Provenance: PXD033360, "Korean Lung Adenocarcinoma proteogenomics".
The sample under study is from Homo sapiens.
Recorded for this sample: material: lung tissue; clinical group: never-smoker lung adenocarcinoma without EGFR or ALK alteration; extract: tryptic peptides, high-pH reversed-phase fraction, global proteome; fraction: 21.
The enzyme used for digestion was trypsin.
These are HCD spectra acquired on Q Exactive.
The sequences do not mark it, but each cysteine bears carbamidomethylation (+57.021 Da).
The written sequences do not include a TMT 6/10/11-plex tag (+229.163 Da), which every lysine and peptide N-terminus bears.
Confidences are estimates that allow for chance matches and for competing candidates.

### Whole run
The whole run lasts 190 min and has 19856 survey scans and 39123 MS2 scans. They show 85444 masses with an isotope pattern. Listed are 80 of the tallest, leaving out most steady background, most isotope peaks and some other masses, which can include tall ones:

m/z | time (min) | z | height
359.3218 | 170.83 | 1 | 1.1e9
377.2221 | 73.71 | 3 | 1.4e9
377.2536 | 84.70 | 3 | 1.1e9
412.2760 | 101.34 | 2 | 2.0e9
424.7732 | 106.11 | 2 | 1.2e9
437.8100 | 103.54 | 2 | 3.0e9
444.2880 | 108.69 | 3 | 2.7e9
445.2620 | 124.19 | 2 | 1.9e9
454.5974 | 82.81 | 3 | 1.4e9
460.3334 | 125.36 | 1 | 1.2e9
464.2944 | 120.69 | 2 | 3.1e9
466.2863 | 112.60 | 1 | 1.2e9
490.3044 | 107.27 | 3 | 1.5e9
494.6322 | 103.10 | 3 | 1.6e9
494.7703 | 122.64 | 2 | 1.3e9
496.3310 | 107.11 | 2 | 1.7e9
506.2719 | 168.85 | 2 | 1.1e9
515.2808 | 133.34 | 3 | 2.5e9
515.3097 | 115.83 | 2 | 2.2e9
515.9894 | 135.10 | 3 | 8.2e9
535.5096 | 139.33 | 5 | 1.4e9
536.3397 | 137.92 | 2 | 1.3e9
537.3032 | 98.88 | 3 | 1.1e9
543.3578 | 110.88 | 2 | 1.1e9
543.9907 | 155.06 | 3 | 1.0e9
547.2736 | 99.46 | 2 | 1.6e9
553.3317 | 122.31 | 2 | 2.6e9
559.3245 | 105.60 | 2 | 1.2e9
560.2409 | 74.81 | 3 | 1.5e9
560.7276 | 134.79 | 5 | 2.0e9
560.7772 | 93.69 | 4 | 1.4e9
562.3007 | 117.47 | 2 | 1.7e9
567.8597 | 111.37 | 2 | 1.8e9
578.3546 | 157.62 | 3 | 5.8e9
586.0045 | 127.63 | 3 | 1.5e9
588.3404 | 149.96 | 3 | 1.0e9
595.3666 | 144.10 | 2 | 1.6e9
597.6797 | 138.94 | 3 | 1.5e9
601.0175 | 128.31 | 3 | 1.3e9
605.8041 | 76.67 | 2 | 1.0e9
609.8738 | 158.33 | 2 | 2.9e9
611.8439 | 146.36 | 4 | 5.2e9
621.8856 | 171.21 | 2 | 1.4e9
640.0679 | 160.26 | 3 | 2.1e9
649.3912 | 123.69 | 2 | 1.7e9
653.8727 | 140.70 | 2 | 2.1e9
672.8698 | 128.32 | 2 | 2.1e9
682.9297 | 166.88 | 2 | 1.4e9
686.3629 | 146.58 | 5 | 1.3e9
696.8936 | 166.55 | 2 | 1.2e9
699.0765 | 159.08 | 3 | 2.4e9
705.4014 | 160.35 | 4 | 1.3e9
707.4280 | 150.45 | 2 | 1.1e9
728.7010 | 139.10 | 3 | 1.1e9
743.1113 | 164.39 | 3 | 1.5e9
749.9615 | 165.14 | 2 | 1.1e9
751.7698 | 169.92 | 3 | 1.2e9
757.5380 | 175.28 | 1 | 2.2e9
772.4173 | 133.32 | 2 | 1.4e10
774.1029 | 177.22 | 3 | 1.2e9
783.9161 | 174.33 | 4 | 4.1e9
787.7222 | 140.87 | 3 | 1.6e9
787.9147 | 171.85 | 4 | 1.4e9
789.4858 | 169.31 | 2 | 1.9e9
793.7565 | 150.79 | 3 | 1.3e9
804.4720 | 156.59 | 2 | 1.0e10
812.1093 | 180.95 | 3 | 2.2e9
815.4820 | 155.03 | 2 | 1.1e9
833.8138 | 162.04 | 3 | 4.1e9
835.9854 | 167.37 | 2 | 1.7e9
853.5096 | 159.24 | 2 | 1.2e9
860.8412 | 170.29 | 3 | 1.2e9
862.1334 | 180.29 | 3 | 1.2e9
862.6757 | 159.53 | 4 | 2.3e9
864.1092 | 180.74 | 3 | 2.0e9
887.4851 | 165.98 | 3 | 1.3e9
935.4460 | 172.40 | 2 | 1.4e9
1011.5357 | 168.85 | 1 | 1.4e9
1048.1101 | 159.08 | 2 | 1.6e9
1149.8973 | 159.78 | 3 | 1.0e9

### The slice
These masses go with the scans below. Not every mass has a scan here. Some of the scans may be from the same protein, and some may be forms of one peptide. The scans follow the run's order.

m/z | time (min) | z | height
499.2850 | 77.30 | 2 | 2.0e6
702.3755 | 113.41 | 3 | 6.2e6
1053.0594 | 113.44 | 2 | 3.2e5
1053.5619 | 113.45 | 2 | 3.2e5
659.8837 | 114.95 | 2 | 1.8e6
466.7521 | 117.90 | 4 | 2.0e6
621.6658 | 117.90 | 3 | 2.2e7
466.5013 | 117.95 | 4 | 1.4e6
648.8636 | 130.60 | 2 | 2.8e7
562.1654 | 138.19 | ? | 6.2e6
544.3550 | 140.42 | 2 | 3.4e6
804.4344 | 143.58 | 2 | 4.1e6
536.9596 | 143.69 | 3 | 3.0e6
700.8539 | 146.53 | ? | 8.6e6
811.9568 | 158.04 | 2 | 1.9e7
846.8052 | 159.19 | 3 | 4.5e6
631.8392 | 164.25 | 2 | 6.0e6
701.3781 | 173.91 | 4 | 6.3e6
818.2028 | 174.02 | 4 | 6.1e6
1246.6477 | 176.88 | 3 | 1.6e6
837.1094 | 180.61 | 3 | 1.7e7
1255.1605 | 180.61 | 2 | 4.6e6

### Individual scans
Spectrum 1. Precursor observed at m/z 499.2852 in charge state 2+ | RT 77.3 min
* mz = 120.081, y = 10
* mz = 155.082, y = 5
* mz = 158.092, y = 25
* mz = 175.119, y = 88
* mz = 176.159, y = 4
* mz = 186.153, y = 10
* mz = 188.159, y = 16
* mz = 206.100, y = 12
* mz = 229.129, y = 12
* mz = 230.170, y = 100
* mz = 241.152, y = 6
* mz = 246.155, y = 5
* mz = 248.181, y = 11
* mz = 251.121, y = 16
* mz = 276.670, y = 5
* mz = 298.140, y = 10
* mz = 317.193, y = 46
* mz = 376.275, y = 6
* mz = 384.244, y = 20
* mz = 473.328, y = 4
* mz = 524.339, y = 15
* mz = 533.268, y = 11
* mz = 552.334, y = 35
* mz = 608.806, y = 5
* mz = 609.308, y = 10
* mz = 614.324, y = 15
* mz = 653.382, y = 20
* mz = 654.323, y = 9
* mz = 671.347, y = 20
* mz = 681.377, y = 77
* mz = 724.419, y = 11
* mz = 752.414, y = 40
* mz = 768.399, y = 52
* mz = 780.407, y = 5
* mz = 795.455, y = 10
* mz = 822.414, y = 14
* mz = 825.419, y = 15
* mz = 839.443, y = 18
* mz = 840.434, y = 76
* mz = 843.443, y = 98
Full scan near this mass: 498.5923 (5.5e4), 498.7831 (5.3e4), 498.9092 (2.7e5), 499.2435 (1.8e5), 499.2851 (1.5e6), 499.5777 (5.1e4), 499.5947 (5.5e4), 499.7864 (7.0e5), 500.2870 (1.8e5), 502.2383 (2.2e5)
Labelled peaks:
ion	m/z
y1 +R	175.119
y2 +A	246.155
y3 +A	317.193
y6 +PAE	614.324
y7 +G	671.347
b2 +PG	384.244
b4 +PA	552.334
b5 +E	681.377
b6 +A	752.414
y1-NH3	158.092
y2-NH3	229.129
y7-NH3	654.323
a4	524.339
a5	653.382
a6	724.419
int. GP	155.082
int. PAE	298.140
tag ion	230.170
ID: PGPAEAAR
Reliability: 0.99
Close rivals: none found
Protein: NADPH:adrenodoxin oxidoreductase, mitochondrial (FDXR, P22570)

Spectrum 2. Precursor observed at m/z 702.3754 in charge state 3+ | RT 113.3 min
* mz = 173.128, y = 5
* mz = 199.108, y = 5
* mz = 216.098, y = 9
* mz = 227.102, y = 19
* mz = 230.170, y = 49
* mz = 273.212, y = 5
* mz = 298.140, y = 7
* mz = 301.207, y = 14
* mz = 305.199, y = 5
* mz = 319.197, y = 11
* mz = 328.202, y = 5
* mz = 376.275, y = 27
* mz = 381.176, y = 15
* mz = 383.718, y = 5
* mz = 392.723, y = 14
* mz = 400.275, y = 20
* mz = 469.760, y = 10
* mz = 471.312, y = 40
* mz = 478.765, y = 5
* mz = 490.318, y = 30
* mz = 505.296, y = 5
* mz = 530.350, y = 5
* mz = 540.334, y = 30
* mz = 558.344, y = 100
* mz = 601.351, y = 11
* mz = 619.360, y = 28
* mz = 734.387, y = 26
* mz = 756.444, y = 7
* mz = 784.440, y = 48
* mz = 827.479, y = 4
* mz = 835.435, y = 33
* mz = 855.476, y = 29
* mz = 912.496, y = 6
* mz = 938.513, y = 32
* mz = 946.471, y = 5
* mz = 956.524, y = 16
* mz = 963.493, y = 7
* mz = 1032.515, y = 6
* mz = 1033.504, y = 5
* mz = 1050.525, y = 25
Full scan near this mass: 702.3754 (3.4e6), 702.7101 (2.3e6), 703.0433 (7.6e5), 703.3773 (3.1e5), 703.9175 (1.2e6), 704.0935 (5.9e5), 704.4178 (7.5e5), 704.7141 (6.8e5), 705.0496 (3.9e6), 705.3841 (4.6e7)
Labelled peaks:
ion	m/z
y1 +K	376.275
y2 +N	490.318
y3 +E	619.360
y4 +D	734.387
y5 +T	835.435
y6 +Q	963.493
y7 +S	1050.525
b1 +A	301.207
b2 +V	400.275
b3 +A	471.312
b4 +S	558.344
b6 +PE	784.440
b7 +A	855.476
b8 +T	956.524
y3-H2O	601.351
y6-NH3	946.471
y7-H2O	1032.515
y7-NH3	1033.504
b4-H2O	540.334
b8-H2O	938.513
a1	273.212
a4	530.350
a6	756.444
a7	827.479
int. PE-CO	199.108
int. SQ	216.098
int. PE	227.102
int. PEA	298.140
tag ion	230.170
ID: AVASPEATVSQTDENK
Reliability: 0.99
Close rivals: none found
Protein: WASH complex subunit 2A (WASHC2A, Q641Q2) (or a close relative)

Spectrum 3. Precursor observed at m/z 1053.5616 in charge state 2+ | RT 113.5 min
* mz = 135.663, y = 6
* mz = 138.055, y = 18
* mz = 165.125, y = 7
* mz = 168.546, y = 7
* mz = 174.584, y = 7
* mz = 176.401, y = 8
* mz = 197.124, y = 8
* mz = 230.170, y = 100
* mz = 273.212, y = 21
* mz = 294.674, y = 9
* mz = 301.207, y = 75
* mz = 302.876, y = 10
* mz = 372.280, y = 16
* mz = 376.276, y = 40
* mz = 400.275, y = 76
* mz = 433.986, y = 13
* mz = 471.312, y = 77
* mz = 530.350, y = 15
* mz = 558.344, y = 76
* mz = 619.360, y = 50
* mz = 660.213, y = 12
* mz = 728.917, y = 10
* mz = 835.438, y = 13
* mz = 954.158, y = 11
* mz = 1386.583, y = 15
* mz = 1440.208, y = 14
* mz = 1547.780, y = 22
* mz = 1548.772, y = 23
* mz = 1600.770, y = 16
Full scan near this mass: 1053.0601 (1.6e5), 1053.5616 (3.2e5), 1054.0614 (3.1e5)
Labelled peaks:
ion	m/z
y1 +K	376.276
y3 +EN	619.360
y5 +TD	835.438
y12	1547.780
b1 +A	301.207
b2 +V	400.275
b3 +A	471.312
b4 +S	558.344
a1	273.212
a2	372.280
a4	530.350
tag ion	230.170
y12 isotope	1548.772
ID: AVASPEATVSQTDENK via the M+1 peak
Reliability: 0.90
Close rivals: none found
Protein: WASH complex subunit 2A (WASHC2A, Q641Q2) (or a close relative)

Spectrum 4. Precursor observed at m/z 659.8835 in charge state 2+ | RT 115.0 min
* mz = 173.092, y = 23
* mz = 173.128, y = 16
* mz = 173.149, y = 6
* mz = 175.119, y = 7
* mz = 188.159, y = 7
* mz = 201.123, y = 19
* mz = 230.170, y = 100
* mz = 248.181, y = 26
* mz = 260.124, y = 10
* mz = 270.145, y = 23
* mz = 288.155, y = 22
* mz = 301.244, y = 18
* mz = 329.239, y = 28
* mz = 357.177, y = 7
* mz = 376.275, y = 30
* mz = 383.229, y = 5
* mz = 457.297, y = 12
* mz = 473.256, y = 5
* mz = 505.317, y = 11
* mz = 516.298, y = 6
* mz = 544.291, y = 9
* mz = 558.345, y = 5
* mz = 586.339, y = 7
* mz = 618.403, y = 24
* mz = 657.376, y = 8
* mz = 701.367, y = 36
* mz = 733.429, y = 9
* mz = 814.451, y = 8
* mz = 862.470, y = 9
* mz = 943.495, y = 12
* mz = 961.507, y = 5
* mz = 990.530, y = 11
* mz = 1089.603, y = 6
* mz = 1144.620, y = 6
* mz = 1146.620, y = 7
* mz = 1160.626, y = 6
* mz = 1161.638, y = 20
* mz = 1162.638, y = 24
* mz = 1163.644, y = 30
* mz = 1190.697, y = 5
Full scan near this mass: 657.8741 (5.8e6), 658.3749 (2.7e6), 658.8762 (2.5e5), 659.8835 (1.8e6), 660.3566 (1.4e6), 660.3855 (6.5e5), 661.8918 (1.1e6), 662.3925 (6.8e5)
Labelled peaks:
ion	m/z
y1 +K	376.275
y2 +E	505.317
y3 +I	618.403
y4 +D	733.429
y5 +E	862.470
y7 +GA	990.530
b1 +V	329.239
b3 +GA	457.297
b4 +E	586.339
b5 +D	701.367
b6 +I	814.451
b7 +E	943.495
a1	301.244
a4	558.345
tag ion	230.170
ID: VGAEDIEK
Reliability: 0.99
Close rivals: none found
Protein: Tumor necrosis factor receptor superfamily member 11B (TNFRSF11B, O00300)

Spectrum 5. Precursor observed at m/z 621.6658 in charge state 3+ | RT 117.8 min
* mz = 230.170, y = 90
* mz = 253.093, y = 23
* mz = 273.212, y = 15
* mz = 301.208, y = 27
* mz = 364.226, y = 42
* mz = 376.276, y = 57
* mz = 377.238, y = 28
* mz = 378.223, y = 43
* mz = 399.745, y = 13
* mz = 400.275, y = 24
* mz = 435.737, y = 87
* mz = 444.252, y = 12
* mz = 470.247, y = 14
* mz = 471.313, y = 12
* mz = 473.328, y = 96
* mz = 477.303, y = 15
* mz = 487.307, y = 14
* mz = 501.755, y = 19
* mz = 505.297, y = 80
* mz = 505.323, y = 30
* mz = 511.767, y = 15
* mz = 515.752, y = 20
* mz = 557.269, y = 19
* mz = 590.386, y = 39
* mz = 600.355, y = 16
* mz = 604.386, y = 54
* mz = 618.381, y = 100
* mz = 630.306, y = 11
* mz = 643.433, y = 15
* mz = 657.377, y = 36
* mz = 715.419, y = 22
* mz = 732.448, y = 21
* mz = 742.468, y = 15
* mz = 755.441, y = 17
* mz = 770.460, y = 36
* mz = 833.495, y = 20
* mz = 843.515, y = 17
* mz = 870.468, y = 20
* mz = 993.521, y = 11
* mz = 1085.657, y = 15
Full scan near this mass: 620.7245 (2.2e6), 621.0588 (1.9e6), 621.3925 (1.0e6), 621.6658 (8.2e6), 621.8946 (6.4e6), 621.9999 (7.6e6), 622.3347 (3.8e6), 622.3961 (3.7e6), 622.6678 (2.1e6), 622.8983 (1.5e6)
Labelled peaks:
ion	m/z
y1 +K	376.276
y2 +E	505.323
y3 +V	604.386
y4 +Q	732.448
y5 +T	833.495
y6 +C	993.521
b1 +F	377.238
b2 +Q	505.297
b3 +L	618.381
b4 +H	755.441
b4++	378.223
b5 +D	870.468
b5++	435.737
b6++ +C	515.752
b8++ +TQ	630.306
y2-H2O	487.307
y4-NH3	715.419
b7-H2O++	557.269
a2	477.303
a3	590.386
int. HD	253.093
tag ion	230.170
ID: FQLHDCTQVEK
Reliability: 0.99
Close rivals: none found
Protein: Receptor-type tyrosine-protein phosphatase C (PTPRC, P08575)

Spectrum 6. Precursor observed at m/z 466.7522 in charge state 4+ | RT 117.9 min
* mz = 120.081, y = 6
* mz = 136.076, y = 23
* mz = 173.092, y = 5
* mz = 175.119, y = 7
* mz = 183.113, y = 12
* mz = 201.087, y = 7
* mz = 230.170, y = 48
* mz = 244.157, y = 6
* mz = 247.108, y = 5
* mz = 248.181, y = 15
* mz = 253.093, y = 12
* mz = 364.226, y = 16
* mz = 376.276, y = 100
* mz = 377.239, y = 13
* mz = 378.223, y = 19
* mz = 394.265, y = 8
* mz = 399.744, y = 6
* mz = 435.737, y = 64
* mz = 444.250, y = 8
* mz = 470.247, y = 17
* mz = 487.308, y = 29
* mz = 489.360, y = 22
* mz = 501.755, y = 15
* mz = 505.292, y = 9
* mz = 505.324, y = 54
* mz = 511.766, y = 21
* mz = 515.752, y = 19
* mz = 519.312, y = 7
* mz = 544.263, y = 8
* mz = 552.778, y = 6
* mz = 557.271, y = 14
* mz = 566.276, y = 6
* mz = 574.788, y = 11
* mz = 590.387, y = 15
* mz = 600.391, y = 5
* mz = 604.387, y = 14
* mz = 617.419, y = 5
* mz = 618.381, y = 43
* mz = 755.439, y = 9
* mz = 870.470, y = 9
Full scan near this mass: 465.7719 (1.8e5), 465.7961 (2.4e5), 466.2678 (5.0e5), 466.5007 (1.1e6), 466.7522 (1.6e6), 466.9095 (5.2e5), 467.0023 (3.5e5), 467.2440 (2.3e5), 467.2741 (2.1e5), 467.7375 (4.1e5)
Labelled peaks:
ion	m/z
y1 +K	376.276
y3 +VE	604.387
b1 +F	377.239
b2 +Q	505.292
b3 +L	618.381
b4 +H	755.439
b4++	378.223
b5 +D	870.470
b5++	435.737
b6++ +C	515.752
b7++ +T	566.276
y2-H2O	487.308
y2-H2O++	244.157
b7-H2O++	557.271
a3	590.387
int. HD	253.093
F immonium	120.081
tag ion	230.170
ID: FQLHDCTQVEK via the M+1 peak
Reliability: 0.99
Close rivals: none found
Protein: Receptor-type tyrosine-protein phosphatase C (PTPRC, P08575)

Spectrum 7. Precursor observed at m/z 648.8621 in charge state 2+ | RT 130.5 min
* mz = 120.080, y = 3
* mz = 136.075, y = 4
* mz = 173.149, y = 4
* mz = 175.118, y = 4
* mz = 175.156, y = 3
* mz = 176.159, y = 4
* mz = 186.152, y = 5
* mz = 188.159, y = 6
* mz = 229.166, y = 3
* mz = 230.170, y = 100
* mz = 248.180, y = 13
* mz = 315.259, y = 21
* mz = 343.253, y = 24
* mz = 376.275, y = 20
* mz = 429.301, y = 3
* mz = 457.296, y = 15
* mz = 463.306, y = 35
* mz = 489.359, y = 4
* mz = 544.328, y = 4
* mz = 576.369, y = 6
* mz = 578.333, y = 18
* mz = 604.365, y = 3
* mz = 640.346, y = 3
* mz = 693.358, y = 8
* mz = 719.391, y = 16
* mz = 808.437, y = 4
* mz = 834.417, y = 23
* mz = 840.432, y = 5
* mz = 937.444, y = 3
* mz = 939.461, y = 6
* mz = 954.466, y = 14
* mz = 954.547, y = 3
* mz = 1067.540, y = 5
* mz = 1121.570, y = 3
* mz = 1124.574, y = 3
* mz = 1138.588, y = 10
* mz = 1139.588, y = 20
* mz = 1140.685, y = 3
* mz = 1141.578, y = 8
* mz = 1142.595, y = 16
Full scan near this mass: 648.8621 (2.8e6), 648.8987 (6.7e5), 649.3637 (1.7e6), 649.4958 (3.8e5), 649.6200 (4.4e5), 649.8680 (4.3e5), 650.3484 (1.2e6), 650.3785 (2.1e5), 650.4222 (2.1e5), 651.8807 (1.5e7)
Labelled peaks:
ion	m/z
y1 +K	376.275
y2 +S	463.306
y3 +D	578.333
y4 +D	693.358
y5 +F	840.432
y6 +N	954.466
b1 +I	343.253
b2 +N	457.296
b3 +F	604.365
b4 +D	719.391
b5 +D	834.417
y6-NH3	937.444
a1	315.259
a2	429.301
a3	576.369
prec-NH3++	640.346
F immonium	120.080
tag ion	230.170
ID: INFDDSK
Reliability: 0.99
Close rivals: none found
Protein: Switch-associated protein 70 (SWAP70, Q9UH65)

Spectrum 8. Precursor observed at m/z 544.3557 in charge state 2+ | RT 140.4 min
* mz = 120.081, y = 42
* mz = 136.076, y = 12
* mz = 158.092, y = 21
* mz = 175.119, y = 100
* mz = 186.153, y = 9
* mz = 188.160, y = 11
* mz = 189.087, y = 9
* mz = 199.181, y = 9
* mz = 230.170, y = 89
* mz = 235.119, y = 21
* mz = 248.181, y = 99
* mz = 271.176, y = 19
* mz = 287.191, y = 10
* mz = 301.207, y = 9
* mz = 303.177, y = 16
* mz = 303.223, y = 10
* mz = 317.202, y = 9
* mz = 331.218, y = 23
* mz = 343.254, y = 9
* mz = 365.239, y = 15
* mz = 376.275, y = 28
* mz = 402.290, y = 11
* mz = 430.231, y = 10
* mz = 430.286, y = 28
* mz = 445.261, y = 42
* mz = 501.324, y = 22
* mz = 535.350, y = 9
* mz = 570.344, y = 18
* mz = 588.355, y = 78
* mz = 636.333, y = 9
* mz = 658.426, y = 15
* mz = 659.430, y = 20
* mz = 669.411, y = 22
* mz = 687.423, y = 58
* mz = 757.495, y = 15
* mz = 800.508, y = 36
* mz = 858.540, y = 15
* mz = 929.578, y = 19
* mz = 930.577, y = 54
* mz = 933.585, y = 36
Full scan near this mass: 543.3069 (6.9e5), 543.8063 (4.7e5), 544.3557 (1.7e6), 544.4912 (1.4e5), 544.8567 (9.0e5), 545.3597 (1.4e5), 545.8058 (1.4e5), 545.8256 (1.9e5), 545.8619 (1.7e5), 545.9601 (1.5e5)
Labelled peaks:
ion	m/z
y1 +R	175.119
y6	658.426
y7 +V	757.495
b1 +T	331.218
b2 +V	430.286
b3 +A	501.324
b4 +S	588.355
b5 +V	687.423
b6 +L	800.508
y1-NH3	158.092
y2-NH3	271.176
b4-H2O	570.344
b5-H2O	669.411
a1	303.223
a2	402.290
a5	659.430
prec-H2O++	535.350
tag ion	230.170
ID: TVASVLLR
Reliability: 0.99
Close rivals: none found
Protein: Protein furry homolog-like (FRYL, O94915)

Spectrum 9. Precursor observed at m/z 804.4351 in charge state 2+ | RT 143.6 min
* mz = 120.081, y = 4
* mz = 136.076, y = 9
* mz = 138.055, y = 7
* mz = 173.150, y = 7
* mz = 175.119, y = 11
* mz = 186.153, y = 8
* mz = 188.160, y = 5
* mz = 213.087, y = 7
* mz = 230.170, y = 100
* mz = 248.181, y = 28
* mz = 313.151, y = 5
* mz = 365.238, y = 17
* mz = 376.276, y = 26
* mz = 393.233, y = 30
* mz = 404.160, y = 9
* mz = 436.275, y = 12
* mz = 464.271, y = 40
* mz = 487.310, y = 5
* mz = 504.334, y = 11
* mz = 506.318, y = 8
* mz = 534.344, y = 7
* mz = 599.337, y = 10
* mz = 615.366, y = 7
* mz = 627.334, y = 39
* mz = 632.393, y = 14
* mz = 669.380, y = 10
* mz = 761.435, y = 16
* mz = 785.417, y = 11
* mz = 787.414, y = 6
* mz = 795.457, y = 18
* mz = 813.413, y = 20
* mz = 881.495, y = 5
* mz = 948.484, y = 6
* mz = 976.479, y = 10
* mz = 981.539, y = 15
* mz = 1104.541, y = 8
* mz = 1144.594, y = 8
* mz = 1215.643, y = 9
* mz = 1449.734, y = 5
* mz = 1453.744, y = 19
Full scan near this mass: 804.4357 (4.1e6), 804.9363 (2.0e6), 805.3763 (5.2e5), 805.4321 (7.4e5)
Labelled peaks:
ion	m/z
y1 +K	376.276
y2 +Q	504.334
y3 +Q	632.393
y4 +Y	795.457
y5 +W	981.539
y6 +Y	1144.594
y7 +A	1215.643
b1 +Y	393.233
b2 +A	464.271
b3 +Y	627.334
b4 +W	813.413
b5 +Y	976.479
b6 +Q	1104.541
y2-NH3	487.310
y3-NH3	615.366
a1	365.238
a2	436.275
a3	599.337
a4	785.417
a5	948.484
Y immonium	136.076
tag ion	230.170
ID: YAYWYQQK
Reliability: 0.99
Close rivals: none found
Protein: Immunoglobulin lambda variable 3-10 (IGLV3-10, A0A075B6K4) (or a close relative)

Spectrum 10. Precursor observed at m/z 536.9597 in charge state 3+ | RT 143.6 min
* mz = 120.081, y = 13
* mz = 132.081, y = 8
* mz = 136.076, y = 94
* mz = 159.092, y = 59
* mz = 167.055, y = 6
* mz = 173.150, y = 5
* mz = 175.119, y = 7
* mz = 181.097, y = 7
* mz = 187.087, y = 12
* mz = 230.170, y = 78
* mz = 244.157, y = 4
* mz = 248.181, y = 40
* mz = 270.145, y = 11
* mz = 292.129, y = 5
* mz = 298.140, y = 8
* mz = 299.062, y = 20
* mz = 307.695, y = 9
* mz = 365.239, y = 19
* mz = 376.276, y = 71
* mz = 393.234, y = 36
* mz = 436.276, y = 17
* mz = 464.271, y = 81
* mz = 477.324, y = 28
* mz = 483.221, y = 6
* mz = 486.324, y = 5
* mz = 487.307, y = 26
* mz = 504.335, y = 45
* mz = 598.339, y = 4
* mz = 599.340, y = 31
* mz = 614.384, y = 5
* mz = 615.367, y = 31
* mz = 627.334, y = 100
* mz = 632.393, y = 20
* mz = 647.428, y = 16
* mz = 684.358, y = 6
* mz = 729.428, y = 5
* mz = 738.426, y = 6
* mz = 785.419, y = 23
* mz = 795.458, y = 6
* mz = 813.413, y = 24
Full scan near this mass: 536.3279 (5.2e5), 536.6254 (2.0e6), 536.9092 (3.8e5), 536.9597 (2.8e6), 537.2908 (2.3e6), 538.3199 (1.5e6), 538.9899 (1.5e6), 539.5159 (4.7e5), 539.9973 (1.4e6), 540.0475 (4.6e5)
Labelled peaks:
ion	m/z
y1 +K	376.276
y2 +Q	504.335
y3 +Q	632.393
y4 +Y	795.458
b1 +Y	393.234
b2 +A	464.271
b3 +Y	627.334
b4 +W	813.413
y2-H2O	486.324
y2-NH3	487.307
y2-NH3++	244.157
y3-H2O	614.384
y3-NH3	615.367
a1	365.239
a2	436.276
a3	599.340
a4	785.419
int. YQ	292.129
Y immonium	136.076
W immonium	159.092
tag ion	230.170
ID: YAYWYQQK via the M+1 peak
Reliability: 0.99
Close rivals: none found
Protein: Immunoglobulin lambda variable 3-10 (IGLV3-10, A0A075B6K4) (or a close relative)

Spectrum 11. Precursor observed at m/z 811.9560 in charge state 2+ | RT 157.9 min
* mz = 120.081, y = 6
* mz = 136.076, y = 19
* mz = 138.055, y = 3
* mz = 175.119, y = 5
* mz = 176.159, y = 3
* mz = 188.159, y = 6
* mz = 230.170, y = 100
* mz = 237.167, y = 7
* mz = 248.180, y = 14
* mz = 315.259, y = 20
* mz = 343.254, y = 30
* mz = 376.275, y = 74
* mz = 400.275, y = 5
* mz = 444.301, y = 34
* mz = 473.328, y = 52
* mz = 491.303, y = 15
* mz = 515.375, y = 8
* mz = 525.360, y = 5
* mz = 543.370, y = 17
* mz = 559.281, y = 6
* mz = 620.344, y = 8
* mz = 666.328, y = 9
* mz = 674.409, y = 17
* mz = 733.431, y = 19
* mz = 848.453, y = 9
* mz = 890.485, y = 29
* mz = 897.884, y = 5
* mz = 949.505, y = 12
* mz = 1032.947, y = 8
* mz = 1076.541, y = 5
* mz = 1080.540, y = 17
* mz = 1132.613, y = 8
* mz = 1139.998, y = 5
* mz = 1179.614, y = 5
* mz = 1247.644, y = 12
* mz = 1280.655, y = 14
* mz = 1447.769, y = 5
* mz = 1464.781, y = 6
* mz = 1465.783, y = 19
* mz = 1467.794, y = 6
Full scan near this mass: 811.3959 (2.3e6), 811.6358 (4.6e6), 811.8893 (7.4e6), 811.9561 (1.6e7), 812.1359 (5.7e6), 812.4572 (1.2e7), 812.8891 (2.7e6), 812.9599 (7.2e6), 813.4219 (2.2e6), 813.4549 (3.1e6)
Labelled peaks:
ion	m/z
y1 +K	376.275
y2 +D	491.303
y3 +E	620.344
y4 +L	733.431
y5 +D	848.453
y6 +T	949.505
y7 +M	1080.540
y8 +V	1179.614
y9 +T	1280.655
b1 +L	343.254
b2 +T	444.301
b3 +V	543.370
b4 +M	674.409
b6 +TD	890.485
b8 +LE	1132.613
b9 +D	1247.644
b3-H2O	525.360
a1	315.259
a3	515.375
tag ion	230.170
ID: LTVMTDLEDK
Reliability: 0.99
Close rivals: none found
Protein: Vesicular integral-membrane protein VIP36 (LMAN2, Q12907)

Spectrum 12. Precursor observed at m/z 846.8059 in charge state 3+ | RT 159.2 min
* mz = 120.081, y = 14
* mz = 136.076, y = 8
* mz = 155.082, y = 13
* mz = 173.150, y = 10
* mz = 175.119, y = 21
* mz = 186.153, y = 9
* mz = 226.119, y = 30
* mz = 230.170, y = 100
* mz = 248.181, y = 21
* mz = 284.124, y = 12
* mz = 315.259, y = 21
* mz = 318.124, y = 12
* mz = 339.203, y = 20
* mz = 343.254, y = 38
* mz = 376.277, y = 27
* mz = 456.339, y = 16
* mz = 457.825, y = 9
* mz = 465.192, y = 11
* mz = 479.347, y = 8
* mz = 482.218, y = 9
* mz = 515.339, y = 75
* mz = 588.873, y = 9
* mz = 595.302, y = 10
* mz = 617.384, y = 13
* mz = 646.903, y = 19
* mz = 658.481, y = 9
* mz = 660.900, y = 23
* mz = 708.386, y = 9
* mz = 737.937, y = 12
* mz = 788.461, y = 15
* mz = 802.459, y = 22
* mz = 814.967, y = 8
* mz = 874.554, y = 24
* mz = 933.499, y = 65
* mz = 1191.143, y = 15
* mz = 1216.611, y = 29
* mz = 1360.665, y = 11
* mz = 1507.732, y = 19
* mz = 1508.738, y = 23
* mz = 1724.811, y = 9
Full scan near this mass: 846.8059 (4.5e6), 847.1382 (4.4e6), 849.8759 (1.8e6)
Labelled peaks:
ion	m/z
y1 +R	175.119
y3 +FC	482.218
y4 +I	595.302
y5 +I	708.386
y7 +PQ	933.499
y10 +PGE	1216.611
y12 +GS	1360.665
y13 +F	1507.732
b1 +I	343.254
b2 +I	456.339
b4++ +KT	457.825
b5++ +D	515.339
b6++ +F	588.873
b7++ +G	617.384
b8++ +S	660.900
b10++ +PG	737.937
b11++ +E	802.459
y2-NH3	318.124
y3-NH3	465.192
a1	315.259
int. PG	155.082
int. PQ	226.119
int. PGE	284.124
int. PQI	339.203
F immonium	120.081
tag ion	230.170
y13 isotope	1508.738
ID: IIKTDFGSPGEPQIIFCR via the M+2 peak
Reliability: 0.99
Close rivals: none found
Protein: Receptor-type tyrosine-protein phosphatase C (PTPRC, P08575)

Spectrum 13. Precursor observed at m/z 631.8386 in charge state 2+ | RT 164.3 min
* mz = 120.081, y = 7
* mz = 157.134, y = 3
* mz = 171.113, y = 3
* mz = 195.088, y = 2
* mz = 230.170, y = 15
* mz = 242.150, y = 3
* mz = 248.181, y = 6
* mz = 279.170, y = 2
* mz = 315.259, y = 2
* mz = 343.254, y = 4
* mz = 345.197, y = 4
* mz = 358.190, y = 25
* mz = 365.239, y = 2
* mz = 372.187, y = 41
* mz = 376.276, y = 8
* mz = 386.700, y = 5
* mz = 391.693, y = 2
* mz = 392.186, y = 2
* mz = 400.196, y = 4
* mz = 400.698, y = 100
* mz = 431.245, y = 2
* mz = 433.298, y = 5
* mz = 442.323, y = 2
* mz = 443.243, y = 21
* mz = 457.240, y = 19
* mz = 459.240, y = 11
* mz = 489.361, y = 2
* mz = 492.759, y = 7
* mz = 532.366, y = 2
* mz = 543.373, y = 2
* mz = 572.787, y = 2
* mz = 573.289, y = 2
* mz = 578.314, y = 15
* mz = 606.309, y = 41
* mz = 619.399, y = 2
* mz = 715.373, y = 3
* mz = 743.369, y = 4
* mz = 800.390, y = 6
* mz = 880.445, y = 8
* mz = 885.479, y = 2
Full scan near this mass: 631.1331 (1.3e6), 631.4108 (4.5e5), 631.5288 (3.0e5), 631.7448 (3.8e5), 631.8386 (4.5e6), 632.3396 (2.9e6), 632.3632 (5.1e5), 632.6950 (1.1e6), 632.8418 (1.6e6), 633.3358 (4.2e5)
Labelled peaks:
ion	m/z
y2 +IF	279.170
b1 +D	345.197
b2 +N	459.240
b3 +F	606.309
b4 +H	743.369
b4++	372.187
b5 +G	800.390
b5++	400.698
b6++ +L	457.240
b7++ +A	492.759
b5-H2O++	391.693
b5-NH3++	392.186
a2	431.245
a3	578.314
a4	715.373
int. GL	171.113
int. HG	195.088
int. GLA	242.150
F immonium	120.081
tag ion	230.170
ID: DNFHGLAIF
Reliability: 0.99
Close rivals: none found
Protein: Vesicular integral-membrane protein VIP36 (LMAN2, Q12907)

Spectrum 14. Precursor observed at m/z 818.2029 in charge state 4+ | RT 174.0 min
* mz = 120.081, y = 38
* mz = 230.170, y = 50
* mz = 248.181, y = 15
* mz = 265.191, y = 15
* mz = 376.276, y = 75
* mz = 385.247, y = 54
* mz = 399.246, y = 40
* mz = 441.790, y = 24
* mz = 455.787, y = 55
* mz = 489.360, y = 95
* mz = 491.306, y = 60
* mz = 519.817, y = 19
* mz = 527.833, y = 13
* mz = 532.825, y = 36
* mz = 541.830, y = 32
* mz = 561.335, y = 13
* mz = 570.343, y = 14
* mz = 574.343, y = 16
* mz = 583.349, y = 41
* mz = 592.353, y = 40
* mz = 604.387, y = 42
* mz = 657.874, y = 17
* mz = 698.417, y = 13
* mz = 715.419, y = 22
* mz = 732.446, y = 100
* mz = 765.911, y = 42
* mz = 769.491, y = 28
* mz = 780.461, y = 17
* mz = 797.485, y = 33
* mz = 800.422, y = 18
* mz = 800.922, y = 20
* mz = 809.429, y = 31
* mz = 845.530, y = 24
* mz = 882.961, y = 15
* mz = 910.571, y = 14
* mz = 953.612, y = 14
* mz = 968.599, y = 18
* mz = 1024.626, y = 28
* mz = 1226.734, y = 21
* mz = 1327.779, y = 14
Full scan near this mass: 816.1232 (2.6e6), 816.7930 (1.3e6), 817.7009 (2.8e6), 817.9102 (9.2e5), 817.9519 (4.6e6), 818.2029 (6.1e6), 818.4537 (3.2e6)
Labelled peaks:
ion	m/z
y1 +K	376.276
y2 +L	489.360
y3 +D	604.387
y4 +Q	732.446
y5 +L	845.530
b5	698.417
b6 +V	797.485
b6++	399.246
b7 +I	910.571
b7++	455.787
b8++ +A	491.306
b9++ +T	541.830
b10++ +T	592.353
b11++ +M	657.874
b13++ +TD	765.911
b14++ +S	809.429
b15++ +F	882.961
y4-NH3	715.419
y9-CH4SO	1226.734
y10-CH4SO	1327.779
b6-NH3	780.461
b9-H2O++	532.825
b10-H2O++	583.349
b14-H2O++	800.422
b14-NH3++	800.922
a6	769.491
int. VIAT	385.247
F immonium	120.081
tag ion	230.170
ID: RGPTGVIATTMTDSFLTGQM[Oxidation]LLQDLK via the M+1 peak
Reliability: 0.90
Close rivals: none found
Protein: NADPH:adrenodoxin oxidoreductase, mitochondrial (FDXR, P22570)

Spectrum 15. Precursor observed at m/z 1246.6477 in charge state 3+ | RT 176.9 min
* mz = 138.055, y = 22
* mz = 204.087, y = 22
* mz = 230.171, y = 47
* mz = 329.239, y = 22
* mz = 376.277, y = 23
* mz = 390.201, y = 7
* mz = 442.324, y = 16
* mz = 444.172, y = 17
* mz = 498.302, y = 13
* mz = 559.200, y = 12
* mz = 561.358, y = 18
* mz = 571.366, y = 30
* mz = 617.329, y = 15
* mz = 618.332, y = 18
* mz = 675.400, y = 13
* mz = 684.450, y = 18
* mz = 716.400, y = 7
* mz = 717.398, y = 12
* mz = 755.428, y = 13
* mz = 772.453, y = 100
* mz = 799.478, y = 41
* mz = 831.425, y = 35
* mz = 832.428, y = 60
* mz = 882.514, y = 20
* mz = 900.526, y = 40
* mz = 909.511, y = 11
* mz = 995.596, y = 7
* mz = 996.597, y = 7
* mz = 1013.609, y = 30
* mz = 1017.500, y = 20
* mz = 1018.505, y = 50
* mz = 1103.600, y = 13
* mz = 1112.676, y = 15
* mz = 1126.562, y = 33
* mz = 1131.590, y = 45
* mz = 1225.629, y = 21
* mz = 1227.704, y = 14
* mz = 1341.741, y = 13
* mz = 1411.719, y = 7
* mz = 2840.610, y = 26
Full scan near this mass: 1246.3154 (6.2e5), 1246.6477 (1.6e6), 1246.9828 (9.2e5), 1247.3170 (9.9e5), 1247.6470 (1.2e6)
Labelled peaks:
ion	m/z
y1 +K	376.277
y3 +GQ	561.358
y4 +N	675.400
y5 +P	772.453
y6 +H	909.511
y8 +GC	1126.562
y9 +V	1225.629
y10 +W	1411.719
b1 +V	329.239
b2 +L	442.324
b3 +E	571.366
b4 +L	684.450
b5 +D	799.478
b6 +T	900.526
b7 +L	1013.609
b8 +V	1112.676
b9 +D	1227.704
b10 +N	1341.741
y5-NH3	755.428
b6-H2O	882.514
b7-H2O	995.596
int. PSSGD	444.172
tag ion	230.171
b7-H2O isotope	996.597
ID: VLELDTLVDNLSIDPSSGDIWVGCHPNGQK via the M+1 peak
Reliability: 0.99
Close rivals: none found
Protein: Serum paraoxonase/arylesterase 2 (PON2, Q15165)

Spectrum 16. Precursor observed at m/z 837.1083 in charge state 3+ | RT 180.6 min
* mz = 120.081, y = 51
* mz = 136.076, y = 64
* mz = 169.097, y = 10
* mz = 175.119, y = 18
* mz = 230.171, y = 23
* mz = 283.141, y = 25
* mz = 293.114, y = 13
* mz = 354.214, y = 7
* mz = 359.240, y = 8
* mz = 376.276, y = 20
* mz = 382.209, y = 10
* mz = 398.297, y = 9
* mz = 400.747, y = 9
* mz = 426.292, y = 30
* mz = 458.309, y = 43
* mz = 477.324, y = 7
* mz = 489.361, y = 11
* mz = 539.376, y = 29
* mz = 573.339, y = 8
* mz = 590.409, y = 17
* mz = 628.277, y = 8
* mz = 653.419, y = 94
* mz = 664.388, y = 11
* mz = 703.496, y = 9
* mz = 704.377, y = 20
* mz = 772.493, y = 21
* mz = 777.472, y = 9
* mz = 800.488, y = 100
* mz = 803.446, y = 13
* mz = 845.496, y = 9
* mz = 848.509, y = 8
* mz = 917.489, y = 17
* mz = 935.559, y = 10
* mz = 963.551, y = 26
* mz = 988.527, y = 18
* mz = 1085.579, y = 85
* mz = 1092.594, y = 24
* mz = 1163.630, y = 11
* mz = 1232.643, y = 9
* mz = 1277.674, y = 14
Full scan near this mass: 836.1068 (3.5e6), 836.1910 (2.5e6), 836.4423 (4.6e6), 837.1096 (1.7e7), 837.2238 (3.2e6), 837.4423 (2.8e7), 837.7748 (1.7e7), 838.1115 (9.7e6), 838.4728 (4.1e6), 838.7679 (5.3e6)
Labelled peaks:
ion	m/z
y1 +R	175.119
y3 +IA	359.240
y4 +V	458.309
y5 +D	573.339
y6 +M	704.377
y7 +V	803.446
y8 +N	917.489
y9 +A	988.527
y10 +P	1085.579
y11 +F	1232.643
b2 +PV	426.292
b3 +L	539.376
b4 +N	653.419
b5 +F	800.488
b6 +Y	963.551
b7 +E	1092.594
b8 +A	1163.630
b9 +N	1277.674
a2	398.297
a5	772.493
a6	935.559
int. PA	169.097
int. PAN	283.141
int. YE	293.114
int. PANV	382.209
int. PANVMD	628.277
F immonium	120.081
Y immonium	136.076
tag ion	230.171
ID: PVLNFYEANFPANVMDVIAR
Reliability: 0.99
Close rivals: none found
Protein: Probable ATP-dependent RNA helicase DDX5 (DDX5, P17844)

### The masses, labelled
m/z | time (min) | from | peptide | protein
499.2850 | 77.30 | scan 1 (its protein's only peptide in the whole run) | PGPAEAAR | FDXR (rests on one peptide)
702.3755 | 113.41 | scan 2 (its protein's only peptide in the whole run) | AVASPEATVSQTDENK | WASHC2A (or a close relative) (rests on one peptide)
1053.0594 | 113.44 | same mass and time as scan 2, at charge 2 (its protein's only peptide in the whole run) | AVASPEATVSQTDENK | WASHC2A (or a close relative) (rests on one peptide)
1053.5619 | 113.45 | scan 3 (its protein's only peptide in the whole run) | AVASPEATVSQTDENK via the M+1 peak | WASHC2A (or a close relative) (rests on one peptide)
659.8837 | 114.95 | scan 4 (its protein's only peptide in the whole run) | VGAEDIEK | TNFRSF11B (rests on one peptide)
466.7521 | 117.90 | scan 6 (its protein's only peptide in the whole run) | FQLHDCTQVEK via the M+1 peak | PTPRC (rests on one peptide)
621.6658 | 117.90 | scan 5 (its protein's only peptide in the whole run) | FQLHDCTQVEK | PTPRC (rests on one peptide)
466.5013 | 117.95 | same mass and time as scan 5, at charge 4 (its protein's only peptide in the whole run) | FQLHDCTQVEK | PTPRC (rests on one peptide)
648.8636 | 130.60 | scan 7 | INFDDSK | SWAP70
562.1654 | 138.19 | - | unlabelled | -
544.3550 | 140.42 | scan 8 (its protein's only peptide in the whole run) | TVASVLLR | FRYL (rests on one peptide)
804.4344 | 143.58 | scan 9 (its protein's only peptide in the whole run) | YAYWYQQK | IGLV3-10 (or a close relative) (rests on one peptide)
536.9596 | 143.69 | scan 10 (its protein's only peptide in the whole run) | YAYWYQQK via the M+1 peak | IGLV3-10 (or a close relative) (rests on one peptide)
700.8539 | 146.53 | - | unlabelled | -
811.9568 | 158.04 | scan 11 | LTVMTDLEDK | LMAN2
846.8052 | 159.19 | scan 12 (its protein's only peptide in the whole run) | IIKTDFGSPGEPQIIFCR via the M+2 peak | PTPRC (rests on one peptide)
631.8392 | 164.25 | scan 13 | DNFHGLAIF | LMAN2
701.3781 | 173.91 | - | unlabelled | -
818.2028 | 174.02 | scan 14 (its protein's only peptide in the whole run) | RGPTGVIATTMTDSFLTGQM[Oxidation]LLQDLK via the M+1 peak | FDXR (rests on one peptide)
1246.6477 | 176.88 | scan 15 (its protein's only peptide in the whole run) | VLELDTLVDNLSIDPSSGDIWVGCHPNGQK via the M+1 peak | PON2 (rests on one peptide)
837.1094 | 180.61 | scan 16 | PVLNFYEANFPANVMDVIAR | DDX5
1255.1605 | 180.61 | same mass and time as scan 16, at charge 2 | PVLNFYEANFPANVMDVIAR | DDX5

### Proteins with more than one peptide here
- Scans 1 and 14: 2 peptides of NADPH:adrenodoxin oxidoreductase, mitochondrial (FDXR, P22570). These scans cover residues 288-295 and 401-426 of its 491 residues.
- Scans 5, 6 and 12: 2 peptides of Receptor-type tyrosine-protein phosphatase C (PTPRC, P08575). These scans cover residues 306-316 and 384-401 of its 1306 residues.
- Scans 11 and 13: 2 peptides of Vesicular integral-membrane protein VIP36 (LMAN2, Q12907). These scans cover residues 152-160 and 224-233 of its 356 residues.